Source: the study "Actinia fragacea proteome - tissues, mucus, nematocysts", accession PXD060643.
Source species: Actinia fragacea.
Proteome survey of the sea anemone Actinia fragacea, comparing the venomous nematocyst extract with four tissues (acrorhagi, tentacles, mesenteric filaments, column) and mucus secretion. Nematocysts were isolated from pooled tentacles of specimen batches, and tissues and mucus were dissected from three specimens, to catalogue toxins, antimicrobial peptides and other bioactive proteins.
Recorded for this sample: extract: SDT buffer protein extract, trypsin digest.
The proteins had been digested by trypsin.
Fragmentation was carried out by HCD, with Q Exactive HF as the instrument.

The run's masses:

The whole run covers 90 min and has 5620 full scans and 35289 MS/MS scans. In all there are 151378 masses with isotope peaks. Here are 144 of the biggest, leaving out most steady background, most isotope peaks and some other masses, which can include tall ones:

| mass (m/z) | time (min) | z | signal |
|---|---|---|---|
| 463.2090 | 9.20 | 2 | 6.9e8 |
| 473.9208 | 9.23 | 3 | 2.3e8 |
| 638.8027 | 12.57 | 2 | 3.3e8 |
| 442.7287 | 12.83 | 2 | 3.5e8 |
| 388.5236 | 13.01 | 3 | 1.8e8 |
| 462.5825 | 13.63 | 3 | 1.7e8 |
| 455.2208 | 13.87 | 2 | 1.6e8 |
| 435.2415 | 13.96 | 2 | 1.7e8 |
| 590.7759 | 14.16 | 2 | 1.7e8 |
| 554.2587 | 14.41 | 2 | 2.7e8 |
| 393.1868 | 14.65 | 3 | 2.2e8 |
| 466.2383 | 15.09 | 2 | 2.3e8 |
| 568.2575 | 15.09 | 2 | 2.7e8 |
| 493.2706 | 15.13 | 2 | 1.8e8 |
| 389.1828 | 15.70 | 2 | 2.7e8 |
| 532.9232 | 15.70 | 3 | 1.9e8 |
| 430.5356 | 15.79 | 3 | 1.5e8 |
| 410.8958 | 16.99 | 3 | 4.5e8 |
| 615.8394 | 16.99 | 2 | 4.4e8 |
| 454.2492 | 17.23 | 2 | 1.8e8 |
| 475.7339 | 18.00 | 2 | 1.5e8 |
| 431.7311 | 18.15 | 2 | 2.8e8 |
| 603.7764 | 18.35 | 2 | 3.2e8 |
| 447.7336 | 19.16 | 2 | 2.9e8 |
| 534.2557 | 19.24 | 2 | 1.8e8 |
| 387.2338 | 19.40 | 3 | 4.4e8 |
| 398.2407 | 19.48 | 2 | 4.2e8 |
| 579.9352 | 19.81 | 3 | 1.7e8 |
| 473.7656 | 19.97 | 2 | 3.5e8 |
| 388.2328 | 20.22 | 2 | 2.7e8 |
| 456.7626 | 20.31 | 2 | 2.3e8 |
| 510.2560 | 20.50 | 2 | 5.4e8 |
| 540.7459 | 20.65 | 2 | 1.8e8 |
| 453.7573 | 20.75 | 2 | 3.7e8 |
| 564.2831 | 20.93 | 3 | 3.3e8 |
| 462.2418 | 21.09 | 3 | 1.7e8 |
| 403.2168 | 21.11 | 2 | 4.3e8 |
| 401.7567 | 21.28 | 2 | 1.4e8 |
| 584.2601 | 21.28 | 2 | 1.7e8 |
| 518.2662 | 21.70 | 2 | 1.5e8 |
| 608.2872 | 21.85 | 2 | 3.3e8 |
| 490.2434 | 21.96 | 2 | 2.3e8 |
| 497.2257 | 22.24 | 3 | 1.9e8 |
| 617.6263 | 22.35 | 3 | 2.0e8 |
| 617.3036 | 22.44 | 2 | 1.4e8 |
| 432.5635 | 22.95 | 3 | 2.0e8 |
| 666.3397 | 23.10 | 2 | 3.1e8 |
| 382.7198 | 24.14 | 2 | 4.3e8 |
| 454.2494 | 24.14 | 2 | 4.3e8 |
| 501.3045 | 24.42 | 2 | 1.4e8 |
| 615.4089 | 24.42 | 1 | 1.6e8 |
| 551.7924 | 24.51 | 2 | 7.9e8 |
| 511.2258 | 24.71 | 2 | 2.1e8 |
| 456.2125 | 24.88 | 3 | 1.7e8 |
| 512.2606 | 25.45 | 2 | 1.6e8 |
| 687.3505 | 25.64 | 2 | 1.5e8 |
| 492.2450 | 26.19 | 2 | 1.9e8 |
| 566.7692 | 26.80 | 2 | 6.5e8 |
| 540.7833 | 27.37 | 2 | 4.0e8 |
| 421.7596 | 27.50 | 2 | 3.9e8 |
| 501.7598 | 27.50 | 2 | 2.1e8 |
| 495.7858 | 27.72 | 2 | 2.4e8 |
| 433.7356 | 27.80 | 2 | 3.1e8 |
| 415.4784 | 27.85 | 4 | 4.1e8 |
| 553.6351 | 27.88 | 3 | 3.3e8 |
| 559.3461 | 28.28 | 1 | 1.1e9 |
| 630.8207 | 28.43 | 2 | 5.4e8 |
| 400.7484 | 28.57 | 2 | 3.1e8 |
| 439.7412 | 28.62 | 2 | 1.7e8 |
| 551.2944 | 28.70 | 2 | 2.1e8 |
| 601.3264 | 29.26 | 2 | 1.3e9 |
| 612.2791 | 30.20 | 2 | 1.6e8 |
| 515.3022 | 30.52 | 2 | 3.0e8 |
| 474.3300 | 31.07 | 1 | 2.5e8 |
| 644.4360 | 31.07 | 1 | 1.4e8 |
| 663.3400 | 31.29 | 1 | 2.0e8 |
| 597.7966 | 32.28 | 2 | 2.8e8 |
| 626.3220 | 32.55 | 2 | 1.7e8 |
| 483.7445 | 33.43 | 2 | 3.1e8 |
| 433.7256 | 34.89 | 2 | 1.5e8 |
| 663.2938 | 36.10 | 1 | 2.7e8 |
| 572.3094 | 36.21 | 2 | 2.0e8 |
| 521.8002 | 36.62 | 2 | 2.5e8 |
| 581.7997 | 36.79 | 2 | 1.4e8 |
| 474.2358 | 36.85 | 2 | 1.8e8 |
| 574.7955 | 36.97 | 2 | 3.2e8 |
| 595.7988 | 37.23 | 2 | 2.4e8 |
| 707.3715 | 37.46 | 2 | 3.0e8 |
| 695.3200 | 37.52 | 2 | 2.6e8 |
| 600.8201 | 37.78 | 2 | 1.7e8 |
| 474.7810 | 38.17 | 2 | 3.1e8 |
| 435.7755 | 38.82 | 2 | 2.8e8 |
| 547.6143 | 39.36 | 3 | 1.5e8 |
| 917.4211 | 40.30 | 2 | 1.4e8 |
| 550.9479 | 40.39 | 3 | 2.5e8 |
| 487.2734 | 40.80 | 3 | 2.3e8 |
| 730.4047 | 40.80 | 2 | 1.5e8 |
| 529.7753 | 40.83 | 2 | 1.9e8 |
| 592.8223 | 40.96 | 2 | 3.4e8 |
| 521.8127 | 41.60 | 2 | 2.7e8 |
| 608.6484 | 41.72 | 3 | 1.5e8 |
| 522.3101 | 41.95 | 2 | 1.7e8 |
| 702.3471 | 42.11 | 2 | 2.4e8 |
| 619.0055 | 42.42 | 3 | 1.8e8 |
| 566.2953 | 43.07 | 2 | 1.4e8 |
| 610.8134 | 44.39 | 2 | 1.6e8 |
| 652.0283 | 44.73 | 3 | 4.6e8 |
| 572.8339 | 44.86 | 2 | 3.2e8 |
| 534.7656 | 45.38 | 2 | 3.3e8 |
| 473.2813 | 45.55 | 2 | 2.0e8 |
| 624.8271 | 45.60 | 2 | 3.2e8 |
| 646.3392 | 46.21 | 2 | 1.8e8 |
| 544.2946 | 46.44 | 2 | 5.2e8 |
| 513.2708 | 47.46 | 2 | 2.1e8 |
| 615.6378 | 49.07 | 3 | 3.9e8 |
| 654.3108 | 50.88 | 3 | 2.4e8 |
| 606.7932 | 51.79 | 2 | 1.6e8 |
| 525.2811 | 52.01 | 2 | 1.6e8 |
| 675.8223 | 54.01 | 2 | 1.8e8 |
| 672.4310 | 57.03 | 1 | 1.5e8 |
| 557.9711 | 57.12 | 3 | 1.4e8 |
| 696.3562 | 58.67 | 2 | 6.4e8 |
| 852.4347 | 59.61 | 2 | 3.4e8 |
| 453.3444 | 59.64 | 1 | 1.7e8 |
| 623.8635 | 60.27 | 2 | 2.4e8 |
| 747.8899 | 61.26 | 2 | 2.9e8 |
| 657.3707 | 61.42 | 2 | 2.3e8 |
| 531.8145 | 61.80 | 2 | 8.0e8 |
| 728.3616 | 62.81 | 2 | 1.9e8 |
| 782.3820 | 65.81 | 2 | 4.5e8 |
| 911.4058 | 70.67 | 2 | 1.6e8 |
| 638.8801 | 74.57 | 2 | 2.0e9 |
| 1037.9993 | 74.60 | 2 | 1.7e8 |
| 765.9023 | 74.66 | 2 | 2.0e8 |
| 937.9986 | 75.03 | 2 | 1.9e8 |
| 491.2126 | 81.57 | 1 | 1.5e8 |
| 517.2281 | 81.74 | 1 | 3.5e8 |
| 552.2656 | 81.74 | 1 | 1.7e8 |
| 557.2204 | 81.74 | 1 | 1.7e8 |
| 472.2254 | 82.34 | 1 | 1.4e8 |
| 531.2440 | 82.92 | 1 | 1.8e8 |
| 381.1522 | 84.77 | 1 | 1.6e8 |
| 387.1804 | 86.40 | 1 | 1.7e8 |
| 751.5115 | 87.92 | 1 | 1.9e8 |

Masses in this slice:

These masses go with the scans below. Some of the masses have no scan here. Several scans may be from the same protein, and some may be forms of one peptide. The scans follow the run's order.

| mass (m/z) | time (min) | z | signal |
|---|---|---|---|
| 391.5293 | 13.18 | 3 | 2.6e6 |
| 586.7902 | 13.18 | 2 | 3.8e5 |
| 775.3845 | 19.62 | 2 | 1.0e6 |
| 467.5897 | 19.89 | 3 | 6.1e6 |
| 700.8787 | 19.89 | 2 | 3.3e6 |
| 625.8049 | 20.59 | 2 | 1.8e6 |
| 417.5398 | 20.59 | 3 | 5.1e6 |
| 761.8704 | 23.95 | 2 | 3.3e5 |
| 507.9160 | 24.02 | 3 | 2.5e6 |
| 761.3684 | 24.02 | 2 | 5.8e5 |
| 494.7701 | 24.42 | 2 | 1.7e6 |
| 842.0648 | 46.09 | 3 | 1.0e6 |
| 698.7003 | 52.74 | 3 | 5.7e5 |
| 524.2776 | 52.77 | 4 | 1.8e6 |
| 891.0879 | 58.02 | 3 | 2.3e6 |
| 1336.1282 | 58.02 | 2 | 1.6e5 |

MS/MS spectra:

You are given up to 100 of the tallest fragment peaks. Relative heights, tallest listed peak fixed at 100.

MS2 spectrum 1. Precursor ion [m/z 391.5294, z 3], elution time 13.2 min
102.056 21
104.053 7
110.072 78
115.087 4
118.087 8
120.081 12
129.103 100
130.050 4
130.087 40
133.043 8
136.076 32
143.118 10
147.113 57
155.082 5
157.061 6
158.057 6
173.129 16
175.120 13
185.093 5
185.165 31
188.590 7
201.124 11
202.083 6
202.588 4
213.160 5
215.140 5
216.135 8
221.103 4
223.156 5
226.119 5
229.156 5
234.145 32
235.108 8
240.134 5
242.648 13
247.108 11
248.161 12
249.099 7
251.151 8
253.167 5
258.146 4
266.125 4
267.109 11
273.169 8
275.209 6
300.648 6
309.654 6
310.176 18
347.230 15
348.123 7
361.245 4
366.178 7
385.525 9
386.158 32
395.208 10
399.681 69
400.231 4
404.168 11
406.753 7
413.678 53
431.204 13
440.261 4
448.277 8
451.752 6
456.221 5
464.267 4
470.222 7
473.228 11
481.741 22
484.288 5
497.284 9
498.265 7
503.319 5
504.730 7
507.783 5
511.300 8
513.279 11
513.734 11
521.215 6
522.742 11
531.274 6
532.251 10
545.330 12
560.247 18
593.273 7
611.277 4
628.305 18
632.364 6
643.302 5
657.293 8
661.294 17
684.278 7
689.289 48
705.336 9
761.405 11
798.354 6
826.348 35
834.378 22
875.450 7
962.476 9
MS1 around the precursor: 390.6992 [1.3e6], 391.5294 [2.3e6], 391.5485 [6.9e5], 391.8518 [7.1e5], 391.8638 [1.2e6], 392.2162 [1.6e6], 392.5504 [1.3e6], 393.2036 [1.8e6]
Peak labels: 147.113: y1 +K; 234.145: y2 +S; 347.230: y3 +L; 484.288: y4 +H; 242.648: y4++; 531.274: y8++; 431.204: b3 +[Gln->pyro-Glu]-QYR; 560.247: b4 +E; 689.289: b5 +E; 826.348: b6 +H; 413.678: b6++; 470.222: b7++ +L; 513.734: b8++ +S; 129.103: y1-H2O; 130.087: y1-NH3; 216.135: y2-H2O; 504.730: b8-H2O++; 247.108: a2; 532.251: a4; 661.294: a5; 798.354: a6; 385.525: p-H2O+++; 102.056: E immonium; 110.072: H immonium; 136.076: Y immonium
Proposed peptide: [Gln->pyro-Glu]-QYREEHLSK, 0.99
Likely co-fragmented peptide: LRENDPSLTK [z=3] - 248.161: y2; 361.245: y3; 448.277: y4; 513.279: b4; 545.330: y5; 628.305: b5

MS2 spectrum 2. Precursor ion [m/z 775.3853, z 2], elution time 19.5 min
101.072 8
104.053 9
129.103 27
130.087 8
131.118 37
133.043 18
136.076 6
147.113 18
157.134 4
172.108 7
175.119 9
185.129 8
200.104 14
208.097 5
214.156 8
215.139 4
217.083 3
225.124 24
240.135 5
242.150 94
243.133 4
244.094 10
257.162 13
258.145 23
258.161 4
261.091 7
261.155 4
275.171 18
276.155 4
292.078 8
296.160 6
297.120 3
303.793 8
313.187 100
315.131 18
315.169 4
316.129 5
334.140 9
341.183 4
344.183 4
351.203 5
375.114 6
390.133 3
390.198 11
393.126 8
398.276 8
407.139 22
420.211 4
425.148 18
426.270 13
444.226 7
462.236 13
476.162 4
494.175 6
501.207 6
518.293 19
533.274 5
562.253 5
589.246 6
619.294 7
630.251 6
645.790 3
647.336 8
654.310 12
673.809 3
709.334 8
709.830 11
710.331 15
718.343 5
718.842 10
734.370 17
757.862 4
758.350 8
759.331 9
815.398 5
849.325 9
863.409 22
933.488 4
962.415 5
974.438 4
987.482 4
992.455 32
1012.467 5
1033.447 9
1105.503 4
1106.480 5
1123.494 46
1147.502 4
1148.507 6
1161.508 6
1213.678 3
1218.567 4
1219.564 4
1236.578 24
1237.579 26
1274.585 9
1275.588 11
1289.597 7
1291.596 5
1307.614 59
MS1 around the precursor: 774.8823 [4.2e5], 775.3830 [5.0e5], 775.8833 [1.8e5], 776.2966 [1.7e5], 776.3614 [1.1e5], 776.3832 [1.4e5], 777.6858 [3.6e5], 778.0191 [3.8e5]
Peak labels: 147.113: y1 +K; 275.171: y2 +Q; 390.198: y3 +D; 518.293: y4 +K; 647.336: y5 +E; 734.370: y6 +S; 863.409: y7 +E; 992.455: y8 +E; 1123.494: y9 +M; 562.253: y9++; 1236.578: y10 +L; 1307.614: y11 +A; 654.310: y11++; 718.343: y12++ +Q; 242.150: b2 +IQ; 313.187: b3 +A; 426.270: b4 +L; 815.398: b7 +MEE; 1274.585: b11; 129.103: y1-H2O; 130.087: y1-NH3; 257.162: y2-H2O; 258.145: y2-NH3; 974.438: y8-H2O; 1218.567: y10-H2O; 1289.597: y11-H2O; 709.334: y12-H2O++; 709.830: y12-NH3++; 225.124: b2-NH3; 296.160: b3-NH3; 214.156: a2; 398.276: a4; 157.134: internal AL-CO; 172.108: internal QA-CO; 185.129: internal AL; 200.104: internal QA; 217.083: internal ES; 244.094: internal DQ; 261.091: internal ME; 390.133: internal MEE; 444.226: internal QALM; 101.072: Q immonium; 104.053: M immonium; 710.331: y12-NH3++ M+1; 718.842: y12++ M+1; 1219.564: y10-H2O M+1; 1237.579: y10 M+1; 1275.588: b11 M+1
Proposed peptide: IQALMEESEKDQK with an M+1 precursor, 0.99

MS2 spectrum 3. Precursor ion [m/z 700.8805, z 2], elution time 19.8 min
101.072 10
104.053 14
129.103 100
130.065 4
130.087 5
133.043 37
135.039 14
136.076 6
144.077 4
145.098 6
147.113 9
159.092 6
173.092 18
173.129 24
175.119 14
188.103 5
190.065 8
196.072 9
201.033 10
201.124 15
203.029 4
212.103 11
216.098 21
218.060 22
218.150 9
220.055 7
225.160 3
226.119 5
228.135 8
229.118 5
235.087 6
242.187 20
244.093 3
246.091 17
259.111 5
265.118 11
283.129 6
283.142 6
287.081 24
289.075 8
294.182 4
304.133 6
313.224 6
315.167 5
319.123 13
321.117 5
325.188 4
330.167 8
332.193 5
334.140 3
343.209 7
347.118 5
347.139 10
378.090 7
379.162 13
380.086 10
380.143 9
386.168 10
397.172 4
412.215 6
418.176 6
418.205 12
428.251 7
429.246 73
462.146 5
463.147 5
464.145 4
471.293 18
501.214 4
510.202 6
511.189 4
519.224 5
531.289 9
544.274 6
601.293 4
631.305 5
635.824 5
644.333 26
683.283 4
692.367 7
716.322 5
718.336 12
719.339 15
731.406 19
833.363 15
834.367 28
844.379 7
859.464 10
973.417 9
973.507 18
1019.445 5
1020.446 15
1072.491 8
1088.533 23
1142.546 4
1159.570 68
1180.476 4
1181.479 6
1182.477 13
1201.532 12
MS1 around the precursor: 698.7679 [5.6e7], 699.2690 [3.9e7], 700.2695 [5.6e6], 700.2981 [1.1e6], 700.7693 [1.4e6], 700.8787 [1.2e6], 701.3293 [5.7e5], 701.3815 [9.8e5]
Peak labels: 175.119: y1 +R; 418.205: y3 +NE; 531.289: y4 +I; 731.406: y6 +SL; 859.464: y7 +Q; 973.507: y8 +N; 1088.533: y9 +D; 1159.570: y10 +A; 644.333: y11++ +K; 242.187: b2 +LK; 313.224: b3 +A; 428.251: b4 +D; 1142.546: y10-NH3; 635.824: y11-NH3++; 225.160: b2-NH3; 692.367: p-NH3++; 315.167: internal KAD; 101.072: Q immonium
Proposed peptide: LKADNQSLINER, 0.99

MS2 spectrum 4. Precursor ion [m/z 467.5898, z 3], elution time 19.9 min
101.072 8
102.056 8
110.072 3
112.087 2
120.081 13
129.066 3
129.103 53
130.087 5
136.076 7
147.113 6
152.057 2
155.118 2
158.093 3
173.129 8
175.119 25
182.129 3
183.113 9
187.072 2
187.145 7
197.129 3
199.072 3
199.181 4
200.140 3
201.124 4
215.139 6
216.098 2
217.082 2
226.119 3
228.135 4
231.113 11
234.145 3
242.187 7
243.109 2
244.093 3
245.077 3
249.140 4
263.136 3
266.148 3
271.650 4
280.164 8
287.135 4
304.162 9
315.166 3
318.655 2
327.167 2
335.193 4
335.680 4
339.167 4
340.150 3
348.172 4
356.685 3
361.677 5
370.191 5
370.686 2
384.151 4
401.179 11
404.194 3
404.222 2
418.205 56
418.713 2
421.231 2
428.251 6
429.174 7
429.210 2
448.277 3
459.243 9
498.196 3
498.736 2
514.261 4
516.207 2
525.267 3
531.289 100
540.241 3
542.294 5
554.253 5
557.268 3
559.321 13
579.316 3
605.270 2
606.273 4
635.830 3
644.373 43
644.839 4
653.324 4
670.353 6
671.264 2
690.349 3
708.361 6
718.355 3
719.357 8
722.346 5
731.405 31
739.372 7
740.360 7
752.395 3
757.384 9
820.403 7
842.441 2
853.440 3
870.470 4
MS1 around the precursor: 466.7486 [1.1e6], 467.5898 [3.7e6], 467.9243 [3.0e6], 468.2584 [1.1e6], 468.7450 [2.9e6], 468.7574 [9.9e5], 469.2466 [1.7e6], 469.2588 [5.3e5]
The same neutral mass as scan 3, in a different charge state and at about the same time. The peaks in common include that scan's b2, b4, y1, y3, y4 and y6.
Peak labels: 175.119: y1 +R; 304.162: y2 +E; 418.205: y3 +N; 531.289: y4 +I; 266.148: y4++; 644.373: y5 +L; 731.405: y6 +S; 242.187: b2 +LK; 428.251: b4 +AD; 542.294: b5 +N; 271.650: b5++; 670.353: b6 +Q; 335.680: b6++; 757.384: b7 +S; 870.470: b8 +L; 158.093: y1-NH3; 287.135: y2-NH3; 401.179: y3-NH3; 514.261: y4-NH3; 842.441: y7-NH3; 421.231: y7-H2O++; 635.830: y11-NH3++; 525.267: b5-NH3; 263.136: b5-NH3++; 653.324: b6-NH3; 327.167: b6-NH3++; 739.372: b7-H2O; 740.360: b7-NH3; 370.191: b7-H2O++; 370.686: b7-NH3++; 853.440: b8-NH3; 173.129: internal SL-CO; 183.113: internal SL-H2O; 187.072: internal AD; 200.140: internal KA; 201.124: internal SL; 216.098: internal QS; 228.135: internal IN; 243.109: internal NQ; 244.093: internal NE; 315.166: internal KAD; 429.174: internal ADNQ; 429.210: internal KADN; 101.072: Q immonium; 102.056: E immonium; 112.087: R-NH3 immonium
Proposed peptide: LKADNQSLINER, 0.95

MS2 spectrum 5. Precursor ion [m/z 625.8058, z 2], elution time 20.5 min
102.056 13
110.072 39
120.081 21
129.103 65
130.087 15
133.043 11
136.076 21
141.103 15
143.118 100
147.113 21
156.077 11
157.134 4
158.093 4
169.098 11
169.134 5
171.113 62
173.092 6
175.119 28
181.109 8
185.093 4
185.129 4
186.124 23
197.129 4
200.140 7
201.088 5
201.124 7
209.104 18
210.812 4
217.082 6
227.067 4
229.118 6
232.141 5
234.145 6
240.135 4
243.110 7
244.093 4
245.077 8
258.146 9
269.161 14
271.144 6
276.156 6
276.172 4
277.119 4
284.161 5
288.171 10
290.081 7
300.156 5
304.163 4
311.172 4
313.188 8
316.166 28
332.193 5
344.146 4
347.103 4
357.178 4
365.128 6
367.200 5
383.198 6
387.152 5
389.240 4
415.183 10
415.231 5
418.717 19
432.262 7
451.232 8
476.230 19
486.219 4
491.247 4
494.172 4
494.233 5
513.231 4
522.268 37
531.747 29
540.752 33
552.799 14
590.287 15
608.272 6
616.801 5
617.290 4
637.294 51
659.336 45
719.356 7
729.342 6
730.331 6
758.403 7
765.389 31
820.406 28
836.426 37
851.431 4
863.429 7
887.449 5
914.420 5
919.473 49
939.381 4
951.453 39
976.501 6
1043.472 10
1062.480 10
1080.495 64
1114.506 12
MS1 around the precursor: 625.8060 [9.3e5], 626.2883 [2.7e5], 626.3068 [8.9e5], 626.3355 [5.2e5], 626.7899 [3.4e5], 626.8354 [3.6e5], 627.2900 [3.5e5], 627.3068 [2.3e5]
Peak labels: 175.119: y1 +R; 304.163: y2 +E; 451.232: y3 +F; 522.268: y4 +A; 637.294: y5 +D; 765.389: y6 +K; 383.198: y6++; 836.426: y7 +A; 418.717: y7++; 951.453: y8 +D; 476.230: y8++; 1080.495: y9 +E; 540.752: y9++; 590.287: y10++ +V; 171.113: b2 +AV; 300.156: b3 +E; 415.183: b4 +D; 486.219: b5 +A; 729.342: b7 +KD; 158.093: y1-NH3; 1062.480: y9-H2O; 531.747: y9-H2O++; 143.118: a2; 616.801: p-H2O++; 617.290: p-NH3++; 200.140: internal AK; 201.124: internal VE-CO; 217.082: internal ED-CO; 227.067: internal ED-H2O; 229.118: internal VE; 245.077: internal ED; 277.119: internal FE; 344.146: internal VED; 102.056: E immonium; 120.081: F immonium
Proposed peptide: AVEDAKDAFER, 0.99

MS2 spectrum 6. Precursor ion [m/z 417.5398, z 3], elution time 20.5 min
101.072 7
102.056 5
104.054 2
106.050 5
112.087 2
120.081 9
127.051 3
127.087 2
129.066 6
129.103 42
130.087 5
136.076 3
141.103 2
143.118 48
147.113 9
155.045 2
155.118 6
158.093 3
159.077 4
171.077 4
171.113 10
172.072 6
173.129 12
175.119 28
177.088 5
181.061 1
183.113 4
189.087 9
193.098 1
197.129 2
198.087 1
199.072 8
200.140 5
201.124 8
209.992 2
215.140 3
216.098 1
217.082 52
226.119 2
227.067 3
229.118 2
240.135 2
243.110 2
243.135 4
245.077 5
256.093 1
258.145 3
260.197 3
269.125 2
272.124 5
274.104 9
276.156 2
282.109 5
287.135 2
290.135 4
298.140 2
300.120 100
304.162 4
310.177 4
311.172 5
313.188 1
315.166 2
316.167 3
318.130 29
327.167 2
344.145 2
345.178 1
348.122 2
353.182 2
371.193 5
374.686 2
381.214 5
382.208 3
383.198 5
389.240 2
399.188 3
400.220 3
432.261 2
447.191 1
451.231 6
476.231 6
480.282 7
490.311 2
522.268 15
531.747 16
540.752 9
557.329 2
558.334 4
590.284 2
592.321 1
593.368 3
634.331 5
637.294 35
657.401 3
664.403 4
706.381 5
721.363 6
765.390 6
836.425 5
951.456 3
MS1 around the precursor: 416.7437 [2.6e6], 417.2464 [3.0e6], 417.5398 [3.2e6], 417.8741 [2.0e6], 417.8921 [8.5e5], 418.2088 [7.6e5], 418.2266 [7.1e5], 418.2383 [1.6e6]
The same neutral mass as scan 5, in a different charge state and at about the same time. Shared peaks include scan 5's y5, y6, y6++, y7, y8, y8++, y9++ and y10++.
Peak labels: 175.119: y1 +R; 304.162: y2 +E; 451.231: y3 +F; 226.119: y3++; 522.268: y4 +A; 637.294: y5 +D; 765.390: y6 +K; 383.198: y6++; 836.425: y7 +A; 951.456: y8 +D; 476.231: y8++; 540.752: y9++ +E; 590.284: y10++ +V; 171.113: b2 +AV; 158.093: y1-NH3; 287.135: y2-NH3; 374.686: y6-NH3++; 531.747: y9-H2O++; 143.118: a2; 315.166: internal DAK; 344.145: internal VED; 102.056: E immonium; 112.087: R-NH3 immonium; 120.081: F immonium
Proposed peptide: AVEDAKDAFER, 0.99

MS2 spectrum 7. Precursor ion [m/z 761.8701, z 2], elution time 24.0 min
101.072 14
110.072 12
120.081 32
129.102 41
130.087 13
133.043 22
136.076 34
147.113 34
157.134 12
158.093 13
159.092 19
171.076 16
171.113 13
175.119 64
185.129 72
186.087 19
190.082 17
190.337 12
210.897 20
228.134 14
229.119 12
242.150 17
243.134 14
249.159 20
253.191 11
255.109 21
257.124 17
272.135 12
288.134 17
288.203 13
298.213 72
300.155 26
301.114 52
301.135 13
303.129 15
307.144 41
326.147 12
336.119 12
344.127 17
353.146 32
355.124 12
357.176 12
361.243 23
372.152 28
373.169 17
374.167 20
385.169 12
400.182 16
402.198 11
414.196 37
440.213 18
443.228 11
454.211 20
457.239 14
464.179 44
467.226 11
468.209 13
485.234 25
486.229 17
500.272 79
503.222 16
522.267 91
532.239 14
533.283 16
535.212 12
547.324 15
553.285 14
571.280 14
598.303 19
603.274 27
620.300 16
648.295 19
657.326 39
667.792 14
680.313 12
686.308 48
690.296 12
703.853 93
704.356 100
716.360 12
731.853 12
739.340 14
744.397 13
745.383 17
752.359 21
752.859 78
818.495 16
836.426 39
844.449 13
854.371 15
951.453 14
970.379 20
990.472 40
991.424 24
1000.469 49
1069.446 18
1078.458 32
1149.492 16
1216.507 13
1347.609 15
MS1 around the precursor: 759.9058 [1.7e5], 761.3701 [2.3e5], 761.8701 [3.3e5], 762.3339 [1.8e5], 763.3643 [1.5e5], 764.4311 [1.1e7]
Peak labels: 175.119: y1 +R; 522.267: y4 +AFE; 836.426: y7 +AKD; 951.453: y8 +D; 703.853: y12++; 272.135: b2 +DR; 571.280: b5 +AVE; 686.308: b6 +D; 443.228: b8++ +AK; 1000.469: b9 +D; 1347.609: b12 +AFE; 158.093: y1-NH3; 467.226: y8-H2O++; 532.239: y9-NH3++; 255.109: b2-NH3; 326.147: b3-NH3; 739.340: b7-H2O; 752.359: p-H2O++; 752.859: p-NH3++; 300.155: internal AVE; 120.081: F immonium; 704.356: y12++ M+1
Proposed peptide: DRAVEDAKDAFER with an M+1 precursor, 0.99

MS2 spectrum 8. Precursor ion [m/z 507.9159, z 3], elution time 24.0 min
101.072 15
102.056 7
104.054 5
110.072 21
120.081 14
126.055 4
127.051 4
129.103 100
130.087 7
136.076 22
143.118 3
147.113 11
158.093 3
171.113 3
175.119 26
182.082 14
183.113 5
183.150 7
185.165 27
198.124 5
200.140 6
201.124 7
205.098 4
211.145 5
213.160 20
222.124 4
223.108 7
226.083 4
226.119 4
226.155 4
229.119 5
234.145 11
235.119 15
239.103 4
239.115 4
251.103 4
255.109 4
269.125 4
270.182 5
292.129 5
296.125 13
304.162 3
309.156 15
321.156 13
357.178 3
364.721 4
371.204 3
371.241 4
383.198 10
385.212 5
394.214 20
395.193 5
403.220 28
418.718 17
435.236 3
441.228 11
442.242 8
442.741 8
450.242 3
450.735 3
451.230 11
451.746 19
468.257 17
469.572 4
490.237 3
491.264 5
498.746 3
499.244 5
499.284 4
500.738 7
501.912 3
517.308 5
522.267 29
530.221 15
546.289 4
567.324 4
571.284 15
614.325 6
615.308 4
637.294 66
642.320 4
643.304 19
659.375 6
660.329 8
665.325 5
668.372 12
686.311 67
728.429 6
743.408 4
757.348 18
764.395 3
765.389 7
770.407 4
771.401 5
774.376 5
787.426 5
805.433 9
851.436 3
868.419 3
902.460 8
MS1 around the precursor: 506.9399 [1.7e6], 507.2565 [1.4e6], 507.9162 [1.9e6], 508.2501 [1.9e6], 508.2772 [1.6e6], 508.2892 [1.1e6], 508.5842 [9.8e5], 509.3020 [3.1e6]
Compared with scan 6, the neutral mass is about 271.13 Da heavier. Shared peaks include that scan's y1, y2, y3, y3++, y4, y5, y6 and y6++. Shifted by that mass: that scan's b2 to 442.242 (b4 here).
Peak labels: 175.119: y1 +R; 304.162: y2 +E; 451.230: y3 +F; 226.119: y3++; 522.267: y4 +A; 637.294: y5 +D; 765.389: y6 +K; 383.198: y6++; 418.718: y7++ +A; 469.572: y12+++; 442.242: b4; 571.284: b5 +E; 686.311: b6 +D; 757.348: b7 +A; 500.738: b9++ +KD; 158.093: y1-NH3; 255.109: b2-NH3; 868.419: b8-NH3; 501.912: p-H2O+++; 102.056: E immonium; 120.081: F immonium
Proposed peptide: DRAVEDAKDAFER, 0.99

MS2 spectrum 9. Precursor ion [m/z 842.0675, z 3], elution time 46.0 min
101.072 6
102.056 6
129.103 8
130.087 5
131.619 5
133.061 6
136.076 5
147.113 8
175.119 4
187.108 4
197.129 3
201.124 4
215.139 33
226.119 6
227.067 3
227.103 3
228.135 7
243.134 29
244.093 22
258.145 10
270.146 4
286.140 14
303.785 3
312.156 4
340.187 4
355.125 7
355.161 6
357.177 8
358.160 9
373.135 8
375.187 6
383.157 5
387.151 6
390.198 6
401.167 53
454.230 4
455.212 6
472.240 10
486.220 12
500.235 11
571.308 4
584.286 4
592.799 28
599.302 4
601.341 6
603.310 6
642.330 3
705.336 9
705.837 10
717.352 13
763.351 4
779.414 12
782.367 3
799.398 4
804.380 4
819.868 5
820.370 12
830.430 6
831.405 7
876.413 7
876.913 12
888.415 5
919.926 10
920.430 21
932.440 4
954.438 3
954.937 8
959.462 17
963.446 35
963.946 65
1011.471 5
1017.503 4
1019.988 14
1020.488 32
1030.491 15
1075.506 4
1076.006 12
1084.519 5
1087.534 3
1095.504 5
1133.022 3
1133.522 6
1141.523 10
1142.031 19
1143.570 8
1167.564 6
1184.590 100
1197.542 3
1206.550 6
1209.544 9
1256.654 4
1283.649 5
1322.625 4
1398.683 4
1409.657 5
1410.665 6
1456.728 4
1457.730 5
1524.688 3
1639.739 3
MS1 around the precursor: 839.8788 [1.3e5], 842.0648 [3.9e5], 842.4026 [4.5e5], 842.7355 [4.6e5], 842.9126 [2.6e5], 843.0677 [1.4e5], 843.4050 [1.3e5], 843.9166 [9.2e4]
Peak labels: 147.113: y1 +K; 390.198: y3 +NE; 804.380: y6 +REE; 932.440: y7 +Q; 1095.504: y8 +Y; 1209.544: y9 +N; 1322.625: y10 +L; 1409.657: y11 +S; 705.336: y11++; 1524.688: y12 +D; 819.868: y13++ +N; 876.413: y14++ +L; 919.926: y15++ +S; 963.446: y16++ +S; 1019.988: y17++ +L; 1141.523: y19++ +DQ; 243.134: b2 +LE; 358.160: b3 +D; 486.220: b4 +Q; 599.302: b5 +L; 129.103: y1-H2O; 130.087: y1-NH3; 258.145: y2-H2O; 954.438: y16-H2O++; 954.937: y16-NH3++; 1011.471: y17-NH3++; 1075.506: y18-NH3++; 1133.022: y19-NH3++; 1197.542: y20-NH3++; 215.139: a2; 571.308: a5; 355.125: internal EDQ-H2O; 357.177: internal DQL; 373.135: internal EDQ; 101.072: Q immonium; 102.056: E immonium; 136.076: Y immonium; 705.837: y11++ M+1; 876.913: y14++ M+1; 963.946: y16++ M+1; 1020.488: y17++ M+1; 1133.522: y19-NH3++ M+1; 1142.031: y19++ M+1; 1410.665: y11 M+1
Proposed peptide: LEDQLSSLNDSLNYQREENEK, 0.99

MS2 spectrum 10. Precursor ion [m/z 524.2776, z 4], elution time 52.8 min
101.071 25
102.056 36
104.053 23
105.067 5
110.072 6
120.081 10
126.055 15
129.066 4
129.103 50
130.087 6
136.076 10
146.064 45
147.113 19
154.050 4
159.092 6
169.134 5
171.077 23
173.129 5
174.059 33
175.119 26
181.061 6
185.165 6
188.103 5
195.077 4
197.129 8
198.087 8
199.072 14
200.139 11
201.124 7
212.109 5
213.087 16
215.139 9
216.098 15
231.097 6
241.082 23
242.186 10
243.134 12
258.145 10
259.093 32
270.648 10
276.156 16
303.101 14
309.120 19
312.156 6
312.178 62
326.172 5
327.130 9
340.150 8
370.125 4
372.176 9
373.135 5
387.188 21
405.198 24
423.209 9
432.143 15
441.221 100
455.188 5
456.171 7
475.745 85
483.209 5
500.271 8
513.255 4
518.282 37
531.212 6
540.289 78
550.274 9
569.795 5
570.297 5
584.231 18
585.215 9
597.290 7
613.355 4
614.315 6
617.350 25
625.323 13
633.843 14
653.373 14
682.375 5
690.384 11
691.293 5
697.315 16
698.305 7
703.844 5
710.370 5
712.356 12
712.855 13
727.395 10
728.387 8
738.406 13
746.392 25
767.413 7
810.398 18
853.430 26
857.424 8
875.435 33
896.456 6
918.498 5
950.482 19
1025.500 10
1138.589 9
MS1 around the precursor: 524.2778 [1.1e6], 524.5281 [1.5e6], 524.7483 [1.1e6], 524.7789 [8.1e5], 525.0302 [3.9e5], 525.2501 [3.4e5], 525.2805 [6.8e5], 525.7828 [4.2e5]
Peak labels: 175.119: y1 +R; 312.178: y2 +H; 441.221: y3 +E; 540.289: y4 +V; 270.648: y4++; 653.373: y5 +L; 767.413: y6 +N; 896.456: y7 +E; 1025.500: y8 +E; 513.255: y8++; 1138.589: y9 +I; 569.795: y9++; 633.843: y10++ +K; 690.384: y11++ +L; 216.098: b2 +QS; 423.209: y3-H2O; 212.109: y3-H2O++; 198.087: b2-H2O; 199.072: b2-NH3; 327.130: b3-NH3; 455.188: b4-H2O; 456.171: b4-NH3; 584.231: b5-H2O; 585.215: b5-NH3; 697.315: b6-H2O; 698.305: b6-NH3; 810.398: b7-H2O; 712.356: b12-H2O++; 712.855: b12-NH3++; 101.071: a1; 188.103: a2; 372.176: internal EEI; 373.135: internal EEN; 500.271: internal KIEE; 102.056: E immonium; 110.072: H immonium; 570.297: y9++ M+1
Proposed peptide: QSQEEILKIEENLVEHR, 0.99

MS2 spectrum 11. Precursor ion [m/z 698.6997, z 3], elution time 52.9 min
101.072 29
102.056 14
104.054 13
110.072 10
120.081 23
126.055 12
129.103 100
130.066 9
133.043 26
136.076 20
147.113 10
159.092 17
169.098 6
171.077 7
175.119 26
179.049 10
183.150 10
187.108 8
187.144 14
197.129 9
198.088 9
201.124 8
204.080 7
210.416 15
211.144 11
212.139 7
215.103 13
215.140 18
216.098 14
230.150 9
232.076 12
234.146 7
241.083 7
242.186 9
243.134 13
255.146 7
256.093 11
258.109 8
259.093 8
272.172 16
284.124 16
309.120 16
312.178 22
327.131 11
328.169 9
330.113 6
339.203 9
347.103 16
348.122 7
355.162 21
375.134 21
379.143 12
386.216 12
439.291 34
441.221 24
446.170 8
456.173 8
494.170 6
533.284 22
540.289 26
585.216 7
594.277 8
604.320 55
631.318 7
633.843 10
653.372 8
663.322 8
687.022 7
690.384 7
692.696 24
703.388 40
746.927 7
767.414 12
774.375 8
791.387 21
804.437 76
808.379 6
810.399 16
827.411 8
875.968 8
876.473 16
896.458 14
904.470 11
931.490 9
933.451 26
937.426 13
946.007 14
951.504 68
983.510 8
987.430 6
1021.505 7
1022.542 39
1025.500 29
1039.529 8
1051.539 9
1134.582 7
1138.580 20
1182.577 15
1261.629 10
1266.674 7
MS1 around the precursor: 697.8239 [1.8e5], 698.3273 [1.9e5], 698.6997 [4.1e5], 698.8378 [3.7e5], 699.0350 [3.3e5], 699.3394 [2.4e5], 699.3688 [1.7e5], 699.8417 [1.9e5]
Same neutral mass as scan 10, at another charge and at about the same time. Shared peaks include scan 10's y4, y5, y6, y7, y8, y9, y10++ and y11++.
Peak labels: 175.119: y1 +R; 312.178: y2 +H; 441.221: y3 +E; 540.289: y4 +V; 653.372: y5 +L; 767.414: y6 +N; 896.458: y7 +E; 1025.500: y8 +E; 1138.580: y9 +I; 1266.674: y10 +K; 633.843: y10++; 690.384: y11++ +L; 746.927: y12++ +I; 875.968: y14++ +EE; 983.510: y16++ +SQ; 216.098: b2 +QS; 931.490: y15-NH3++; 198.088: b2-H2O; 327.131: b3-NH3; 456.173: b4-NH3; 585.216: b5-NH3; 810.399: b7-H2O; 101.072: a1; 692.696: p-H2O+++; 102.056: E immonium; 110.072: H immonium; 876.473: y14++ M+1
Proposed peptide: QSQEEILKIEENLVEHR, 0.99

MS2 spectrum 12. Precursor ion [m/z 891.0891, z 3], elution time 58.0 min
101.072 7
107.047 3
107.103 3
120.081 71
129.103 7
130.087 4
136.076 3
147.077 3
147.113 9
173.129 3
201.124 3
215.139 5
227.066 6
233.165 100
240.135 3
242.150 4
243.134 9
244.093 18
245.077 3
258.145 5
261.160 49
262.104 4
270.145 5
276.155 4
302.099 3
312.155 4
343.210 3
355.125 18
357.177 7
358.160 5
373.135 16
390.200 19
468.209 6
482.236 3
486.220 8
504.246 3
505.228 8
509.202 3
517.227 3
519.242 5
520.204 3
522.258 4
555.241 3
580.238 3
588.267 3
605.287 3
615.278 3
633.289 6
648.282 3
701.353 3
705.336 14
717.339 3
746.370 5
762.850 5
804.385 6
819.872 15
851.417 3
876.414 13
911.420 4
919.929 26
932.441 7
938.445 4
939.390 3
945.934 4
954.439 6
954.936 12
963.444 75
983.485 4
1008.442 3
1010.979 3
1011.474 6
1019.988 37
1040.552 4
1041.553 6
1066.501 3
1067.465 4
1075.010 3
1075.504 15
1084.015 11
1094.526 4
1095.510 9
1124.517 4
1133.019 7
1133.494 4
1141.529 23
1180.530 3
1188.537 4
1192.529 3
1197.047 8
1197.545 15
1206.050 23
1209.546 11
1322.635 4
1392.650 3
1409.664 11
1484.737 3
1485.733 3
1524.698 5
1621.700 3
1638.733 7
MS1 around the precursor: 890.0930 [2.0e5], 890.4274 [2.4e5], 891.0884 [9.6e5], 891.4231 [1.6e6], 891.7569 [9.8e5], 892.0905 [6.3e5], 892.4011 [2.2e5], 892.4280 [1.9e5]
Relative to scan 9, this peptide measures about 147.06 Da heavier. Recurring here: scan 9's y11, y11++, y12, y13++, y14++, y15++, y16++ and y17++. Shifted by that mass: that scan's b2 to 390.200 (b3 here), b3 to 505.228 (b4 here), b4 to 633.289 (b5 here), b5 to 746.370 (b6 here).
Peak labels: 147.113: y1 +K; 276.155: y2 +E; 519.242: y4 +EN; 648.282: y5 +E; 804.385: y6 +R; 932.441: y7 +Q; 1095.510: y8 +Y; 1209.546: y9 +N; 1322.635: y10 +L; 1409.664: y11 +S; 705.336: y11++; 1524.698: y12 +D; 762.850: y12++; 1638.733: y13 +N; 819.872: y13++; 876.414: y14++ +L; 919.929: y15++ +S; 963.444: y16++ +S; 1019.988: y17++ +L; 1084.015: y18++ +Q; 1206.050: y20++ +ED; 261.160: b2 +FL; 390.200: b3 +E; 505.228: b4 +D; 633.289: b5 +Q; 746.370: b6 +L; 1141.529: b19++; 129.103: y1-H2O; 130.087: y1-NH3; 258.145: y2-H2O; 1192.529: y9-NH3; 1392.650: y11-NH3; 1621.700: y13-NH3; 911.420: y15-NH3++; 954.439: y16-H2O++; 954.936: y16-NH3++; 1010.979: y17-H2O++; 1011.474: y17-NH3++; 1075.010: y18-H2O++; 1075.504: y18-NH3++; 1197.047: y20-H2O++; 1197.545: y20-NH3++; 615.278: b5-H2O; 1133.019: b19-NH3++; 233.165: a2; 173.129: internal LS-CO; 201.124: internal LS; 215.139: internal LE-CO; 227.066: internal ED-H2O; 242.150: internal QL; 243.134: internal LE; 244.093: internal DQ; 245.077: internal ED; 355.125: internal EDQ-H2O; 357.177: internal DQL; 358.160: internal LED; 373.135: internal EDQ; 486.220: internal LEDQ; 101.072: Q immonium; 120.081: F immonium; 136.076: Y immonium
Proposed peptide: FLEDQLSSLNDSLNYQREENEK, 0.99

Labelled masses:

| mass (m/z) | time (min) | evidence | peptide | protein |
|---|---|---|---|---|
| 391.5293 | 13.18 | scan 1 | [Gln->pyro-Glu]-QYREEHLSK | GRIP and coiled-coil domain-containing protein 2-like (A0A6P8IJG5) |
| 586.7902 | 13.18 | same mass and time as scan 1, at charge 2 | [Gln->pyro-Glu]-QYREEHLSK | GRIP and coiled-coil domain-containing protein 2-like (A0A6P8IJG5) |
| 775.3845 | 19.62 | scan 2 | IQALMEESEKDQK with an M+1 precursor | GRIP and coiled-coil domain-containing protein 2-like (A0A6P8IJG5) |
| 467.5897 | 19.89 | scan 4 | LKADNQSLINER | GRIP and coiled-coil domain-containing protein 2-like (A0A6P8IJG5) |
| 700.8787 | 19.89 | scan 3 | LKADNQSLINER | GRIP and coiled-coil domain-containing protein 2-like (A0A6P8IJG5) |
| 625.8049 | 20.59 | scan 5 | AVEDAKDAFER | GRIP and coiled-coil domain-containing protein 2-like (A0A6P8IJG5) |
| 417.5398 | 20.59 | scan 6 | AVEDAKDAFER | GRIP and coiled-coil domain-containing protein 2-like (A0A6P8IJG5) |
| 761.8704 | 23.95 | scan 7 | DRAVEDAKDAFER with an M+1 precursor | GRIP and coiled-coil domain-containing protein 2-like (A0A6P8IJG5) |
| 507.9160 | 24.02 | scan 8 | DRAVEDAKDAFER | GRIP and coiled-coil domain-containing protein 2-like (A0A6P8IJG5) |
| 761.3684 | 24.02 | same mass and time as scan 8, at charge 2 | DRAVEDAKDAFER | GRIP and coiled-coil domain-containing protein 2-like (A0A6P8IJG5) |
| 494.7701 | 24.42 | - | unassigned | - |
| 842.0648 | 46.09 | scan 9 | LEDQLSSLNDSLNYQREENEK | GRIP and coiled-coil domain-containing protein 2-like (A0A6P8IJG5) |
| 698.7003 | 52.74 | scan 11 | QSQEEILKIEENLVEHR | GRIP and coiled-coil domain-containing protein 2-like (A0A6P8IJG5) |
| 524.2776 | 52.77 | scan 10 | QSQEEILKIEENLVEHR | GRIP and coiled-coil domain-containing protein 2-like (A0A6P8IJG5) |
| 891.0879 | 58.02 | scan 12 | FLEDQLSSLNDSLNYQREENEK | GRIP and coiled-coil domain-containing protein 2-like (A0A6P8IJG5) |
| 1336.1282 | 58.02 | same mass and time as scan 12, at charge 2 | FLEDQLSSLNDSLNYQREENEK | GRIP and coiled-coil domain-containing protein 2-like (A0A6P8IJG5) |

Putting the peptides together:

- Scans 1, 2, 3, 4, 5, 6, 7, 8, 9, 10, 11 and 12: 8 peptides of GRIP and coiled-coil domain-containing protein 2-like (LOC116301995, A0A6P8IJG5, Actinia tenebrosa). These scans cover residues 1184-1200, 1211-1219, 1226-1247, 1269-1293 and 1343-1355 of its 2836 residues.